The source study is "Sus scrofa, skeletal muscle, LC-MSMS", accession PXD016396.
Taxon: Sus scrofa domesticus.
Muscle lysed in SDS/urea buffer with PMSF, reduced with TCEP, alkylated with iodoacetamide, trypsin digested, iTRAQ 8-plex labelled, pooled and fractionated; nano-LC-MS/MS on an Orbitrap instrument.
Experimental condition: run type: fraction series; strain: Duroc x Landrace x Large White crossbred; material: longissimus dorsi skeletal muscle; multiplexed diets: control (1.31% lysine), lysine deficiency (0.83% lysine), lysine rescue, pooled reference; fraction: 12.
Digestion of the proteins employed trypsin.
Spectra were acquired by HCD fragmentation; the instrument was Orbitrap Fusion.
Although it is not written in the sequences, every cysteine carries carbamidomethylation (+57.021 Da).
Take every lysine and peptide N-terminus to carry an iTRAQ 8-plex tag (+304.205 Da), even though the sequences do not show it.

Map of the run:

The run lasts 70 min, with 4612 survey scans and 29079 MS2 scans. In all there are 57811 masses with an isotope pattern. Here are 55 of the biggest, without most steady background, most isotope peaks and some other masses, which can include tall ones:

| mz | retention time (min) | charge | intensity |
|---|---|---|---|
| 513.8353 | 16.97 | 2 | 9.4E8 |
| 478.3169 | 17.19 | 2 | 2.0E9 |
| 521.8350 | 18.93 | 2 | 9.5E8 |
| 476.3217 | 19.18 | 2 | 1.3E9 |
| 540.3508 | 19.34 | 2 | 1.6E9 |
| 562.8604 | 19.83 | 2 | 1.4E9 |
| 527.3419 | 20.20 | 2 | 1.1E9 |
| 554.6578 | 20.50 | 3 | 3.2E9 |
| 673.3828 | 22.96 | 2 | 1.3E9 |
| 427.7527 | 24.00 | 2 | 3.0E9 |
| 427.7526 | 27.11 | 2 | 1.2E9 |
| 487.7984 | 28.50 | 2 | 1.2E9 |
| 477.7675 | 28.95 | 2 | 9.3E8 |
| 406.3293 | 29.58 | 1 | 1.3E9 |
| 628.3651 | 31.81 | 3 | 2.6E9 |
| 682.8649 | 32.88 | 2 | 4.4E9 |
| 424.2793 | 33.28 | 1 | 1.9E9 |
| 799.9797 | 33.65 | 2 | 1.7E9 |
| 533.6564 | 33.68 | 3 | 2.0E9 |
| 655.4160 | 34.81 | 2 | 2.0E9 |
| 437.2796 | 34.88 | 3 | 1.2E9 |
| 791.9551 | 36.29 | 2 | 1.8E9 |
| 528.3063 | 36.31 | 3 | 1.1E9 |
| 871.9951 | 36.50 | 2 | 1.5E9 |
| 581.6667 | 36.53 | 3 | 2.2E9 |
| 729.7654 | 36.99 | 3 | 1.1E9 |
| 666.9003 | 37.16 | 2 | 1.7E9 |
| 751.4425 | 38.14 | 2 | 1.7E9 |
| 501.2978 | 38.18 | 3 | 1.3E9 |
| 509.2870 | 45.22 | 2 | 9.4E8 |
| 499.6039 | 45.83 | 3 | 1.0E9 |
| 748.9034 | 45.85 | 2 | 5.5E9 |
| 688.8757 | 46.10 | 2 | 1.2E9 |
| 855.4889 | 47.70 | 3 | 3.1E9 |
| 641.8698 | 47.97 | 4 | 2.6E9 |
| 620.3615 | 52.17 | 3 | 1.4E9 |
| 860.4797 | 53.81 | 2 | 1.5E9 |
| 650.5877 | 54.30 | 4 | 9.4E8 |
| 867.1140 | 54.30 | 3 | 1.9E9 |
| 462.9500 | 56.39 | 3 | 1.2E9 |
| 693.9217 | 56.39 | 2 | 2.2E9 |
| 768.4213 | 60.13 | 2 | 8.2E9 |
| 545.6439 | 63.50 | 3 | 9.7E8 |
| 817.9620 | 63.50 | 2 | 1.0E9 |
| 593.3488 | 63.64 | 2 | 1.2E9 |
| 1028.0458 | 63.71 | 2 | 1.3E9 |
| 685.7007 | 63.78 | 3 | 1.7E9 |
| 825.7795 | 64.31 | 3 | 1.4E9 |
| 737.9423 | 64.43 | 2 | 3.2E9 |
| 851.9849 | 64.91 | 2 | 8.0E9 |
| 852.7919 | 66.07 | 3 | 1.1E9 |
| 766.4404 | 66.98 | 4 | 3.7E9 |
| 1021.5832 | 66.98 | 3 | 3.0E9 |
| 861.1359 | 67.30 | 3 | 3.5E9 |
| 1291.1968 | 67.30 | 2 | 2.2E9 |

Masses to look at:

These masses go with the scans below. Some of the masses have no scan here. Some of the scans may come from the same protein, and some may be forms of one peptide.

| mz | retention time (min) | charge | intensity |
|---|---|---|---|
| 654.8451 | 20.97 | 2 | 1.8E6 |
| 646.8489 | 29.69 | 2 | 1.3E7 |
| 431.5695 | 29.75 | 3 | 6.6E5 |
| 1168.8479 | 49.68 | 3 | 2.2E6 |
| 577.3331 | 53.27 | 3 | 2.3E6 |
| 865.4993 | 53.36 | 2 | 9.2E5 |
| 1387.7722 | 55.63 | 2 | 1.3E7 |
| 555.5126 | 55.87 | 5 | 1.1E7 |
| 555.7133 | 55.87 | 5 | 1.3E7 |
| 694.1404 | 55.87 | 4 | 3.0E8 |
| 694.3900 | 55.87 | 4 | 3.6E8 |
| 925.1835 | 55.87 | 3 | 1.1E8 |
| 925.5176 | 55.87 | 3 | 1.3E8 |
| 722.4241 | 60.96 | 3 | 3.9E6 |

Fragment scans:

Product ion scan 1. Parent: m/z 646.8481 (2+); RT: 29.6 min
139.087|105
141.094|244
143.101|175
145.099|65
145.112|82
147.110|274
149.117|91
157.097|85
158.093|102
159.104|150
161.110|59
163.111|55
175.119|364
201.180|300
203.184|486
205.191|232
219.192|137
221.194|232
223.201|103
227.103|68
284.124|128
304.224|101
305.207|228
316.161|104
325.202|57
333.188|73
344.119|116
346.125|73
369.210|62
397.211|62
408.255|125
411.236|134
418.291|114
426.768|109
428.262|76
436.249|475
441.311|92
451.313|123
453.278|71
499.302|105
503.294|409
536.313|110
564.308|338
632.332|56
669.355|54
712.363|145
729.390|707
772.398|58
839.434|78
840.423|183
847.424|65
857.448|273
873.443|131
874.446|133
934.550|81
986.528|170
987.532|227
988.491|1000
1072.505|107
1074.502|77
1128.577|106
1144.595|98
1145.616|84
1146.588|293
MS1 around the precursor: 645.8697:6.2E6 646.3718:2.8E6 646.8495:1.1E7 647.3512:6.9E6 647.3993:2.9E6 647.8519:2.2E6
Fragment ions:
| m/z | ion |
|---|---|
| 175.119 | y1 |
| 333.188 | y3 |
| 503.294 | y5 |
| 632.332 | y6 |
| 729.390 | y7 |
| 857.448 | y8 |
| 436.249 | b1 |
| 564.308 | b2 |
| 847.424 | b5 |
| 158.093 | y1-NH3 |
| 316.161 | y3-NH3 |
| 428.262 | y4-H2O |
| 712.363 | y7-NH3 |
| 839.434 | y8-H2O |
| 840.423 | y8-NH3 |
| 772.398 | b4-H2O |
| 408.255 | a1 |
| 536.313 | a2 |
| 284.124 | int(PEG) |
| 397.211 | int(PEGL) |
Plausible peptides: {"MQPEGLGTR": "99%"}
Source protein: Actinin alpha 3 (ACTN3, A0A5G2QU26)

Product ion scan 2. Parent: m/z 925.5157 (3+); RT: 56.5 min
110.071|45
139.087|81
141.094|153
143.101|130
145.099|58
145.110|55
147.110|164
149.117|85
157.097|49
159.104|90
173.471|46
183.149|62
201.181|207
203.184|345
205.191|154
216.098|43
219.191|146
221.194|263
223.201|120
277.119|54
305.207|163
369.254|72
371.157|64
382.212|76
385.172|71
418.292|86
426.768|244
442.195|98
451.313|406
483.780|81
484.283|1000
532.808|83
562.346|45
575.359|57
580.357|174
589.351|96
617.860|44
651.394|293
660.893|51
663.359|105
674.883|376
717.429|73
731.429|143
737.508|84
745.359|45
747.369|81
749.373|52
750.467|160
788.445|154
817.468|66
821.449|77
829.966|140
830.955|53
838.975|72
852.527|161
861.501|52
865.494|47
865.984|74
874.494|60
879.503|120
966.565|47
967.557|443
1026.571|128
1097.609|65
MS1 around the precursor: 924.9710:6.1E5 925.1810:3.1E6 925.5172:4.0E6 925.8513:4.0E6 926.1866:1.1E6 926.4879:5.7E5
Fragment ions:
| m/z | ion |
|---|---|
| 451.313 | y1 |
| 580.357 | y2 |
| 651.394 | y3 |
| 750.467 | y4 |
| 879.503 | y5 |
| 1026.571 | y6 |
| 1097.609 | y7 |
| 737.508 | b1 |
| 369.254 | b1^2 |
| 852.527 | b2 |
| 426.768 | b2^2 |
| 967.557 | b3 |
| 484.283 | b3^2 |
| 532.808 | b4^2 |
| 589.351 | b5^2 |
| 617.860 | b6^2 |
| 674.883 | b7^2 |
| 731.429 | b8^2 |
| 788.445 | b9^2 |
| 838.975 | b10^2 |
| 874.494 | b11^2 |
| 562.346 | y2-H2O |
| 861.501 | y5-H2O |
| 829.966 | b10-H2O^2 |
| 865.494 | b11-H2O^2 |
| 865.984 | b11-NH3^2 |
| 216.098 | int(NT) |
Plausible peptides: {"KDDPIGNLNTAFEVAEK via the M+1 peak": "99%"}
Source protein: Actinin alpha 3 (ACTN3, A0A5G2QU26)

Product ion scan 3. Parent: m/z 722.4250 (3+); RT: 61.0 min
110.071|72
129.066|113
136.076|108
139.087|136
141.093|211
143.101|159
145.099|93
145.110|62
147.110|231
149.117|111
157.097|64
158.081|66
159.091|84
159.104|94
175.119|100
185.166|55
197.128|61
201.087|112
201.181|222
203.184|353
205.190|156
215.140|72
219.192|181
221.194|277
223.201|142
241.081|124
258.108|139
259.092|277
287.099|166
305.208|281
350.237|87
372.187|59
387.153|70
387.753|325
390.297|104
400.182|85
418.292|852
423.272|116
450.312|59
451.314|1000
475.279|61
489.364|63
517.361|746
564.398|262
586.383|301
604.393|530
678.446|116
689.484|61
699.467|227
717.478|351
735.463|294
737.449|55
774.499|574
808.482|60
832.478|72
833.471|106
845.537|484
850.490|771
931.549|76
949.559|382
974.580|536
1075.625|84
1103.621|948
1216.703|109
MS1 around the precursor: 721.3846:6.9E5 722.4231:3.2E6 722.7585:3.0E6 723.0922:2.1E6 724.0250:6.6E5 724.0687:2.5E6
Fragment ions:
| m/z | ion |
|---|---|
| 451.314 | y1 |
| 564.398 | y2 |
| 678.446 | y3 |
| 735.463 | y4 |
| 850.490 | y5 |
| 949.559 | y6 |
| 475.279 | y6^2 |
| 418.292 | b1 |
| 517.361 | b2 |
| 604.393 | b3 |
| 717.478 | b4 |
| 774.499 | b5 |
| 845.537 | b6 |
| 974.580 | b7 |
| 1103.621 | b8 |
| 1216.703 | b9 |
| 832.478 | y5-H2O |
| 833.471 | y5-NH3 |
| 931.549 | y6-H2O |
| 586.383 | b3-H2O |
| 699.467 | b4-H2O |
| 390.297 | a1 |
| 489.364 | a2 |
| 689.484 | a4 |
| 1075.625 | a8 |
| 129.066 | int(GA) |
| 201.087 | int(AE) |
| 241.081 | int(EE-H2O) |
| 258.108 | int(GAE) |
| 259.092 | int(EE) |
| 287.099 | int(DGN) |
| 387.153 | int(GAEE) |
| 400.182 | int(DGNL) |
Plausible peptides: {"LVSIGAEEIVDGNLK": "99%"}
Source protein: Actinin alpha 3 (ACTN3, A0A5G2QU26)

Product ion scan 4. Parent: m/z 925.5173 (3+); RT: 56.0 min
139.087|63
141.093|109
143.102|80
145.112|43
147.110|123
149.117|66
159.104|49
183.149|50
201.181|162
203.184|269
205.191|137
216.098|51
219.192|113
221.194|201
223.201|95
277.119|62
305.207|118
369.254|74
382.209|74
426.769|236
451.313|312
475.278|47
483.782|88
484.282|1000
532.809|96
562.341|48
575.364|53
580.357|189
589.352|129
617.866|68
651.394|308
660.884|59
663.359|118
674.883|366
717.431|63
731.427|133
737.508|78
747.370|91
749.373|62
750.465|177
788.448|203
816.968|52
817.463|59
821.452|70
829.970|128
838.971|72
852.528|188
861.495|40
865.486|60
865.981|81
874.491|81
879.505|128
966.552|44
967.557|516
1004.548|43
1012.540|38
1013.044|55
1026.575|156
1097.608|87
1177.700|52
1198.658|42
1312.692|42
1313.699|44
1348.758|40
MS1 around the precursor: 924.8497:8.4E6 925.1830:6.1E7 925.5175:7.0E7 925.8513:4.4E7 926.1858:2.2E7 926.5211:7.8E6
Fragment ions:
| m/z | ion |
|---|---|
| 451.313 | y1 |
| 580.357 | y2 |
| 651.394 | y3 |
| 750.465 | y4 |
| 879.505 | y5 |
| 1026.575 | y6 |
| 1097.608 | y7 |
| 1198.658 | y8 |
| 1312.692 | y9 |
| 737.508 | b1 |
| 369.254 | b1^2 |
| 852.528 | b2 |
| 426.769 | b2^2 |
| 967.557 | b3 |
| 484.282 | b3^2 |
| 532.809 | b4^2 |
| 1177.700 | b5 |
| 589.352 | b5^2 |
| 617.866 | b6^2 |
| 1348.758 | b7 |
| 674.883 | b7^2 |
| 731.427 | b8^2 |
| 788.448 | b9^2 |
| 838.971 | b10^2 |
| 874.491 | b11^2 |
| 1012.540 | b13^2 |
| 562.341 | y2-H2O |
| 861.495 | y5-H2O |
| 475.278 | b3-H2O^2 |
| 829.970 | b10-H2O^2 |
| 865.486 | b11-H2O^2 |
| 865.981 | b11-NH3^2 |
| 216.098 | int(NT) |
| 277.119 | int(FE) |
| 382.209 | int(PIGN) |
| 1013.044 | b13^2 isotope |
| 1313.699 | y9 isotope |
Plausible peptides: {"KDDPIGNLNTAFEVAEK via the M+1 peak": "99%"}
Source protein: Actinin alpha 3 (ACTN3, A0A5G2QU26)

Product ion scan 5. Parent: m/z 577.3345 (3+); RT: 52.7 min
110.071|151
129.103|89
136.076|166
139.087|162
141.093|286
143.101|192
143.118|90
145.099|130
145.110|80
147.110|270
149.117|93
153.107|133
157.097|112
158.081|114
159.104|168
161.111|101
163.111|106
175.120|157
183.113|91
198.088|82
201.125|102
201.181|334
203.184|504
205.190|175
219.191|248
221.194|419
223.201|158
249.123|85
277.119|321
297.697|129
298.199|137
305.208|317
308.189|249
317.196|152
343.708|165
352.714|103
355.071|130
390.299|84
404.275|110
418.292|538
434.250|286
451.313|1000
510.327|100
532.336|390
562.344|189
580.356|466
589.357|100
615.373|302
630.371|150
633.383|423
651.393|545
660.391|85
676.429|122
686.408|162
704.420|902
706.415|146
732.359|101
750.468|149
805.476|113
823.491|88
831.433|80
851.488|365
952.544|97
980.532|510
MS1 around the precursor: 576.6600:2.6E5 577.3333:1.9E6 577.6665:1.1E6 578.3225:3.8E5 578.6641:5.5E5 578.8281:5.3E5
Fragment ions:
| m/z | ion |
|---|---|
| 451.313 | y1 |
| 580.356 | y2 |
| 651.393 | y3 |
| 750.468 | y4 |
| 418.292 | b1 |
| 532.336 | b2 |
| 633.383 | b3 |
| 704.420 | b4 |
| 851.488 | b5 |
| 980.532 | b6 |
| 562.344 | y2-H2O |
| 317.196 | y3-H2O^2 |
| 615.373 | b3-H2O |
| 686.408 | b4-H2O |
| 390.299 | a1 |
| 676.429 | a4 |
| 823.491 | a5 |
| 249.123 | int(FE-CO) |
| 277.119 | int(FE) |
Plausible peptides: {"LNTAFEVAEK": "99%"}
Source protein: Actinin alpha 3 (ACTN3, A0A5G2QU26)

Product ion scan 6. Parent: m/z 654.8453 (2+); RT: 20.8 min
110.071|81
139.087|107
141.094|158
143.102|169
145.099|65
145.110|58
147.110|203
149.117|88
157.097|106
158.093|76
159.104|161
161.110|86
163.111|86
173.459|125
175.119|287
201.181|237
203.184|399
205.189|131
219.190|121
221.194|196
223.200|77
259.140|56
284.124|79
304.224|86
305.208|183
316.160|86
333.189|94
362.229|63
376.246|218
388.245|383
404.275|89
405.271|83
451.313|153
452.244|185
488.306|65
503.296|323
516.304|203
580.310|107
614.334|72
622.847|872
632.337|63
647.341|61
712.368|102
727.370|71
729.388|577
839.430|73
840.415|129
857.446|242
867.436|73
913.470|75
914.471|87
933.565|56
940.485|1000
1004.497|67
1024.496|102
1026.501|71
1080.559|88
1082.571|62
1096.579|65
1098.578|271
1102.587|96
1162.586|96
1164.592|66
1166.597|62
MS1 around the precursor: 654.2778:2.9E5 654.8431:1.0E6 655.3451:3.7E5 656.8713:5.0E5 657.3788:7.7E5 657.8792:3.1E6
Compared with scan 1, this peptide measures about 15.99 Da heavier. Recurring here: that scan's y1, y3, y5, y6, y7 and y8. Moved by the same mass: scan 1's b1 to 452.244, b2 to 580.310.
Fragment ions:
| m/z | ion |
|---|---|
| 175.119 | y1 |
| 333.189 | y3 |
| 503.296 | y5 |
| 632.337 | y6 |
| 729.388 | y7 |
| 857.446 | y8 |
| 452.244 | b1 |
| 580.310 | b2 |
| 158.093 | y1-NH3 |
| 259.140 | y2-NH3 |
| 316.160 | y3-NH3 |
| 614.334 | y6-H2O |
| 712.368 | y7-NH3 |
| 839.430 | y8-H2O |
| 840.415 | y8-NH3 |
| 622.847 | parent-CH4SO^2 |
| 284.124 | int(PEG) |
Plausible peptides: {"M[Oxidation]QPEGLGTR": "99%"}
Source protein: Actinin alpha 3 (ACTN3, A0A5G2QU26)

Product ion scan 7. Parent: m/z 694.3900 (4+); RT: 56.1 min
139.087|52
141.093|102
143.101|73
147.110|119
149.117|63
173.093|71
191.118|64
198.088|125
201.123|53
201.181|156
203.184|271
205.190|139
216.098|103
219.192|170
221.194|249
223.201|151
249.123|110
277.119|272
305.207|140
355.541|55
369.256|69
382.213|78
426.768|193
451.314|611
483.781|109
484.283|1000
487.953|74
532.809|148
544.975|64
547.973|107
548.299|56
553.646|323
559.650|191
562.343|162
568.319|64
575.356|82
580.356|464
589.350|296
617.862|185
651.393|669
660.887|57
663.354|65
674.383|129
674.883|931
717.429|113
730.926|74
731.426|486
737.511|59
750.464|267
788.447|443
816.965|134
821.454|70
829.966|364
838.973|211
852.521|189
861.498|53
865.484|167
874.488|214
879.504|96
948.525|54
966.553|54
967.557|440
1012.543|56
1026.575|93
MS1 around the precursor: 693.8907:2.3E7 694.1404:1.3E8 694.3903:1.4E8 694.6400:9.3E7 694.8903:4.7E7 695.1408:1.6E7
Fragment ions:
| m/z | ion |
|---|---|
| 451.314 | y1 |
| 580.356 | y2 |
| 651.393 | y3 |
| 750.464 | y4 |
| 879.504 | y5 |
| 1026.575 | y6 |
| 737.511 | b1 |
| 369.256 | b1^2 |
| 426.768 | b2^2 |
| 967.557 | b3 |
| 484.283 | b3^2 |
| 532.809 | b4^2 |
| 589.350 | b5^2 |
| 617.862 | b6^2 |
| 674.883 | b7^2 |
| 731.426 | b8^2 |
| 788.447 | b9^2 |
| 838.973 | b10^2 |
| 874.488 | b11^2 |
| 1012.543 | b13^2 |
| 562.343 | y2-H2O |
| 861.498 | y5-H2O |
| 829.966 | b10-H2O^2 |
| 865.484 | b11-H2O^2 |
| 173.093 | int(TA) |
| 198.088 | int(NT-H2O) |
| 216.098 | int(NT) |
| 249.123 | int(FE-CO) |
| 277.119 | int(FE) |
Plausible peptides: {"KDDPIGNLNTAFEVAEK via the M+1 peak": "99%"}
Source protein: Actinin alpha 3 (ACTN3, A0A5G2QU26)

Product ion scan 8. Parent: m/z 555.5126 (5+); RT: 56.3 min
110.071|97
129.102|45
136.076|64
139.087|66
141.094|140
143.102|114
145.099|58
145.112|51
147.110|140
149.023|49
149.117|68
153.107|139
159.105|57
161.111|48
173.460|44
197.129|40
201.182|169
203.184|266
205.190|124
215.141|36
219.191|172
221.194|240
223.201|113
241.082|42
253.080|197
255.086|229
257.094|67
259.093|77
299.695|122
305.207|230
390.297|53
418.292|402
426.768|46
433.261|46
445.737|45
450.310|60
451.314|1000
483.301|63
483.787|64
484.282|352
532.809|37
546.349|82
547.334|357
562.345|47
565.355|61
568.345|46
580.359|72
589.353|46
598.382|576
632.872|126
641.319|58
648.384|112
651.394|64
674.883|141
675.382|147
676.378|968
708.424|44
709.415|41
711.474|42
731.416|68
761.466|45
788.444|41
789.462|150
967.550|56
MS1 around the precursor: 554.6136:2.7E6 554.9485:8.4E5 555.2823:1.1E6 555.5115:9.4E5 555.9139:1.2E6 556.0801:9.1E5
Against scan 5, this peptide measures about 1043.54 Da heavier. The peaks in common include scan 5's y1, y2 and y3.
Fragment ions:
| m/z | ion |
|---|---|
| 451.314 | y1 |
| 580.359 | y2 |
| 651.394 | y3 |
| 426.768 | b2^2 |
| 967.550 | b3 |
| 484.282 | b3^2 |
| 532.809 | b4^2 |
| 589.353 | b5^2 |
| 674.883 | b7^2 |
| 731.416 | b8^2 |
| 788.444 | b9^2 |
| 562.345 | y2-H2O |
| 305.207 | whole tag |
| 675.382 | b7^2 isotope |
Plausible peptides: {"KDDPIGNLNTAFEVAEK": "95%"}
Source protein: Actinin alpha 3 (ACTN3, A0A5G2QU26)

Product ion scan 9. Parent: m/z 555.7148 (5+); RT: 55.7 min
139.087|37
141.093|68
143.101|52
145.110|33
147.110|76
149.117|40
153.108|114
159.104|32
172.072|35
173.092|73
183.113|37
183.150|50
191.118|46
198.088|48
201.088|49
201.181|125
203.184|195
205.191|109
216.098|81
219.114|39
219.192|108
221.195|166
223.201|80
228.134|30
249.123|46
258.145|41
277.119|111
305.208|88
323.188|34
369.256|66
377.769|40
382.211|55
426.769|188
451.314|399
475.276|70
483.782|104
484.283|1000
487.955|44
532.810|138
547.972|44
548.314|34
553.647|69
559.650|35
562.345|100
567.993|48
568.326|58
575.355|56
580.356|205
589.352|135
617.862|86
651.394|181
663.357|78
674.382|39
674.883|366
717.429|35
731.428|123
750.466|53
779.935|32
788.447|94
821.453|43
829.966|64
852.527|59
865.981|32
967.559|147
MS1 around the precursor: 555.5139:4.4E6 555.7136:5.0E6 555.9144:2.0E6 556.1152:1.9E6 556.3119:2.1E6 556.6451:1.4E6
Fragment ions:
| m/z | ion |
|---|---|
| 451.314 | y1 |
| 580.356 | y2 |
| 651.394 | y3 |
| 750.466 | y4 |
| 369.256 | b1^2 |
| 852.527 | b2 |
| 426.769 | b2^2 |
| 967.559 | b3 |
| 484.283 | b3^2 |
| 532.810 | b4^2 |
| 589.352 | b5^2 |
| 617.862 | b6^2 |
| 674.883 | b7^2 |
| 731.428 | b8^2 |
| 788.447 | b9^2 |
| 562.345 | y2-H2O |
| 475.276 | b3-H2O^2 |
| 779.935 | b9-NH3^2 |
| 829.966 | b10-H2O^2 |
| 865.981 | b11-NH3^2 |
| 172.072 | int(GN) |
| 173.092 | int(TA) |
| 198.088 | int(NT-H2O) |
| 201.088 | int(AE) |
| 216.098 | int(NT) |
| 228.134 | int(NL) |
| 249.123 | int(FE-CO) |
| 277.119 | int(FE) |
| 305.208 | whole tag |
Plausible peptides: {"KDDPIGNLNTAFEVAEK via the M+1 peak": "99%"}
Source protein: Actinin alpha 3 (ACTN3, A0A5G2QU26)

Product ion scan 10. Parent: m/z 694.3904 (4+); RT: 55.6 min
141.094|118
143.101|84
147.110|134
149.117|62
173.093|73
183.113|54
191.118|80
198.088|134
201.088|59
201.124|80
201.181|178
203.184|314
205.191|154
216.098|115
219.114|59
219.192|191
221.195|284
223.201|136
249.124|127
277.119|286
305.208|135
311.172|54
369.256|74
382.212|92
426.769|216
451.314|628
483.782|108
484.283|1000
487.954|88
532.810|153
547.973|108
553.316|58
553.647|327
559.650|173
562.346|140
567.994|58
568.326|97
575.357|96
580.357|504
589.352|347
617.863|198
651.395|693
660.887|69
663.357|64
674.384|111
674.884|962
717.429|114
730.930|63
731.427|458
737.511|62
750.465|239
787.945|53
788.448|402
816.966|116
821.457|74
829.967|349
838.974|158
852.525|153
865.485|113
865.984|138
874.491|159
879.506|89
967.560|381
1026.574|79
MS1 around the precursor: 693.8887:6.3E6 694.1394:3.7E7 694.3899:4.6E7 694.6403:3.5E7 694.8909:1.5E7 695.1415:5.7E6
Fragment ions:
| m/z | ion |
|---|---|
| 451.314 | y1 |
| 580.357 | y2 |
| 651.395 | y3 |
| 750.465 | y4 |
| 879.506 | y5 |
| 1026.574 | y6 |
| 737.511 | b1 |
| 369.256 | b1^2 |
| 852.525 | b2 |
| 426.769 | b2^2 |
| 967.560 | b3 |
| 484.283 | b3^2 |
| 532.810 | b4^2 |
| 589.352 | b5^2 |
| 617.863 | b6^2 |
| 674.884 | b7^2 |
| 731.427 | b8^2 |
| 788.448 | b9^2 |
| 838.974 | b10^2 |
| 874.491 | b11^2 |
| 562.346 | y2-H2O |
| 829.967 | b10-H2O^2 |
| 865.485 | b11-H2O^2 |
| 865.984 | b11-NH3^2 |
| 173.093 | int(TA) |
| 191.118 | int(AF-CO) |
| 198.088 | int(NT-H2O) |
| 216.098 | int(NT) |
| 219.114 | int(AF) |
| 249.124 | int(FE-CO) |
| 277.119 | int(FE) |
Plausible peptides: {"KDDPIGNLNTAFEVAEK via the M+1 peak": "99%"}
Source protein: Actinin alpha 3 (ACTN3, A0A5G2QU26)

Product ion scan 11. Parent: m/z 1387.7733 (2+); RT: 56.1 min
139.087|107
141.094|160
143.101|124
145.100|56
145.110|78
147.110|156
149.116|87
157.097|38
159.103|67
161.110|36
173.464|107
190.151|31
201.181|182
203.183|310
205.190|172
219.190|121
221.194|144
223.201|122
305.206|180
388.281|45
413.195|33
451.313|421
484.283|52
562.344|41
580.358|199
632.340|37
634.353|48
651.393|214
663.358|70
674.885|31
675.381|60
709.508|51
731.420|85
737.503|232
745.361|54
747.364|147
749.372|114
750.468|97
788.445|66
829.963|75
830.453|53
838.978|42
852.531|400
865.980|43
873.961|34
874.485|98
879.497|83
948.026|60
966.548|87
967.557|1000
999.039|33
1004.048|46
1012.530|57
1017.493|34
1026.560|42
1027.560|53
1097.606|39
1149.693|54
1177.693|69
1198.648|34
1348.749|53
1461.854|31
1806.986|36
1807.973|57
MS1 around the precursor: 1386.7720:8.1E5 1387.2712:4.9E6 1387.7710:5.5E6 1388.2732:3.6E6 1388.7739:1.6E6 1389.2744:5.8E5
Fragment ions:
| m/z | ion |
|---|---|
| 451.313 | y1 |
| 580.358 | y2 |
| 651.393 | y3 |
| 750.468 | y4 |
| 879.497 | y5 |
| 1026.560 | y6 |
| 1097.606 | y7 |
| 1198.648 | y8 |
| 1806.986 | y14 |
| 737.503 | b1 |
| 852.531 | b2 |
| 967.557 | b3 |
| 1177.693 | b5 |
| 1348.749 | b7 |
| 1461.854 | b8 |
| 731.420 | b8^2 |
| 788.445 | b9^2 |
| 838.978 | b10^2 |
| 874.485 | b11^2 |
| 948.026 | b12^2 |
| 1012.530 | b13^2 |
| 562.344 | y2-H2O |
| 634.353 | y3-NH3 |
| 829.963 | b10-H2O^2 |
| 830.453 | b10-NH3^2 |
| 865.980 | b11-NH3^2 |
| 709.508 | a1 |
| 1149.693 | a5 |
| 1027.560 | y6 isotope |
Plausible peptides: {"KDDPIGNLNTAFEVAEK via the M+1 peak": "99%"}
Source protein: Actinin alpha 3 (ACTN3, A0A5G2QU26)

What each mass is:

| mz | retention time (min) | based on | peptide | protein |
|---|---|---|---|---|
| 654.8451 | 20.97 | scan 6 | M[Oxidation]QPEGLGTR | ACTN3 |
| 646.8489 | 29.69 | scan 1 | MQPEGLGTR | ACTN3 |
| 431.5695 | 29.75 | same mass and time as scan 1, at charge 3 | MQPEGLGTR | ACTN3 |
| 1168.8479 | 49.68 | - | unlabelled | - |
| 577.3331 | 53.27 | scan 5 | LNTAFEVAEK | ACTN3 |
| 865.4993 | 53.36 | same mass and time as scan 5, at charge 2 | LNTAFEVAEK | ACTN3 |
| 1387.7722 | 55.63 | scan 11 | KDDPIGNLNTAFEVAEK via the M+1 peak | ACTN3 |
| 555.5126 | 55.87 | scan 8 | KDDPIGNLNTAFEVAEK | ACTN3 |
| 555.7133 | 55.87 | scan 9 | KDDPIGNLNTAFEVAEK via the M+1 peak | ACTN3 |
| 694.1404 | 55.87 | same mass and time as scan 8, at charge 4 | KDDPIGNLNTAFEVAEK | ACTN3 |
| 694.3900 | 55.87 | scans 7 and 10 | KDDPIGNLNTAFEVAEK via the M+1 peak | ACTN3 |
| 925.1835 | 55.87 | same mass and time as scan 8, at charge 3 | KDDPIGNLNTAFEVAEK | ACTN3 |
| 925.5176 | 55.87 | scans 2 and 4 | KDDPIGNLNTAFEVAEK via the M+1 peak | ACTN3 |
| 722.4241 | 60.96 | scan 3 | LVSIGAEEIVDGNLK | ACTN3 |

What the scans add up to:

- Scans 1, 2, 3, 4, 5, 6, 7, 8, 9, 10 and 11: 4 peptides of Actinin alpha 3 (ACTN3, A0A5G2QU26). These scans cover residues 5-13, 124-138 and 215-231 of its 933 residues.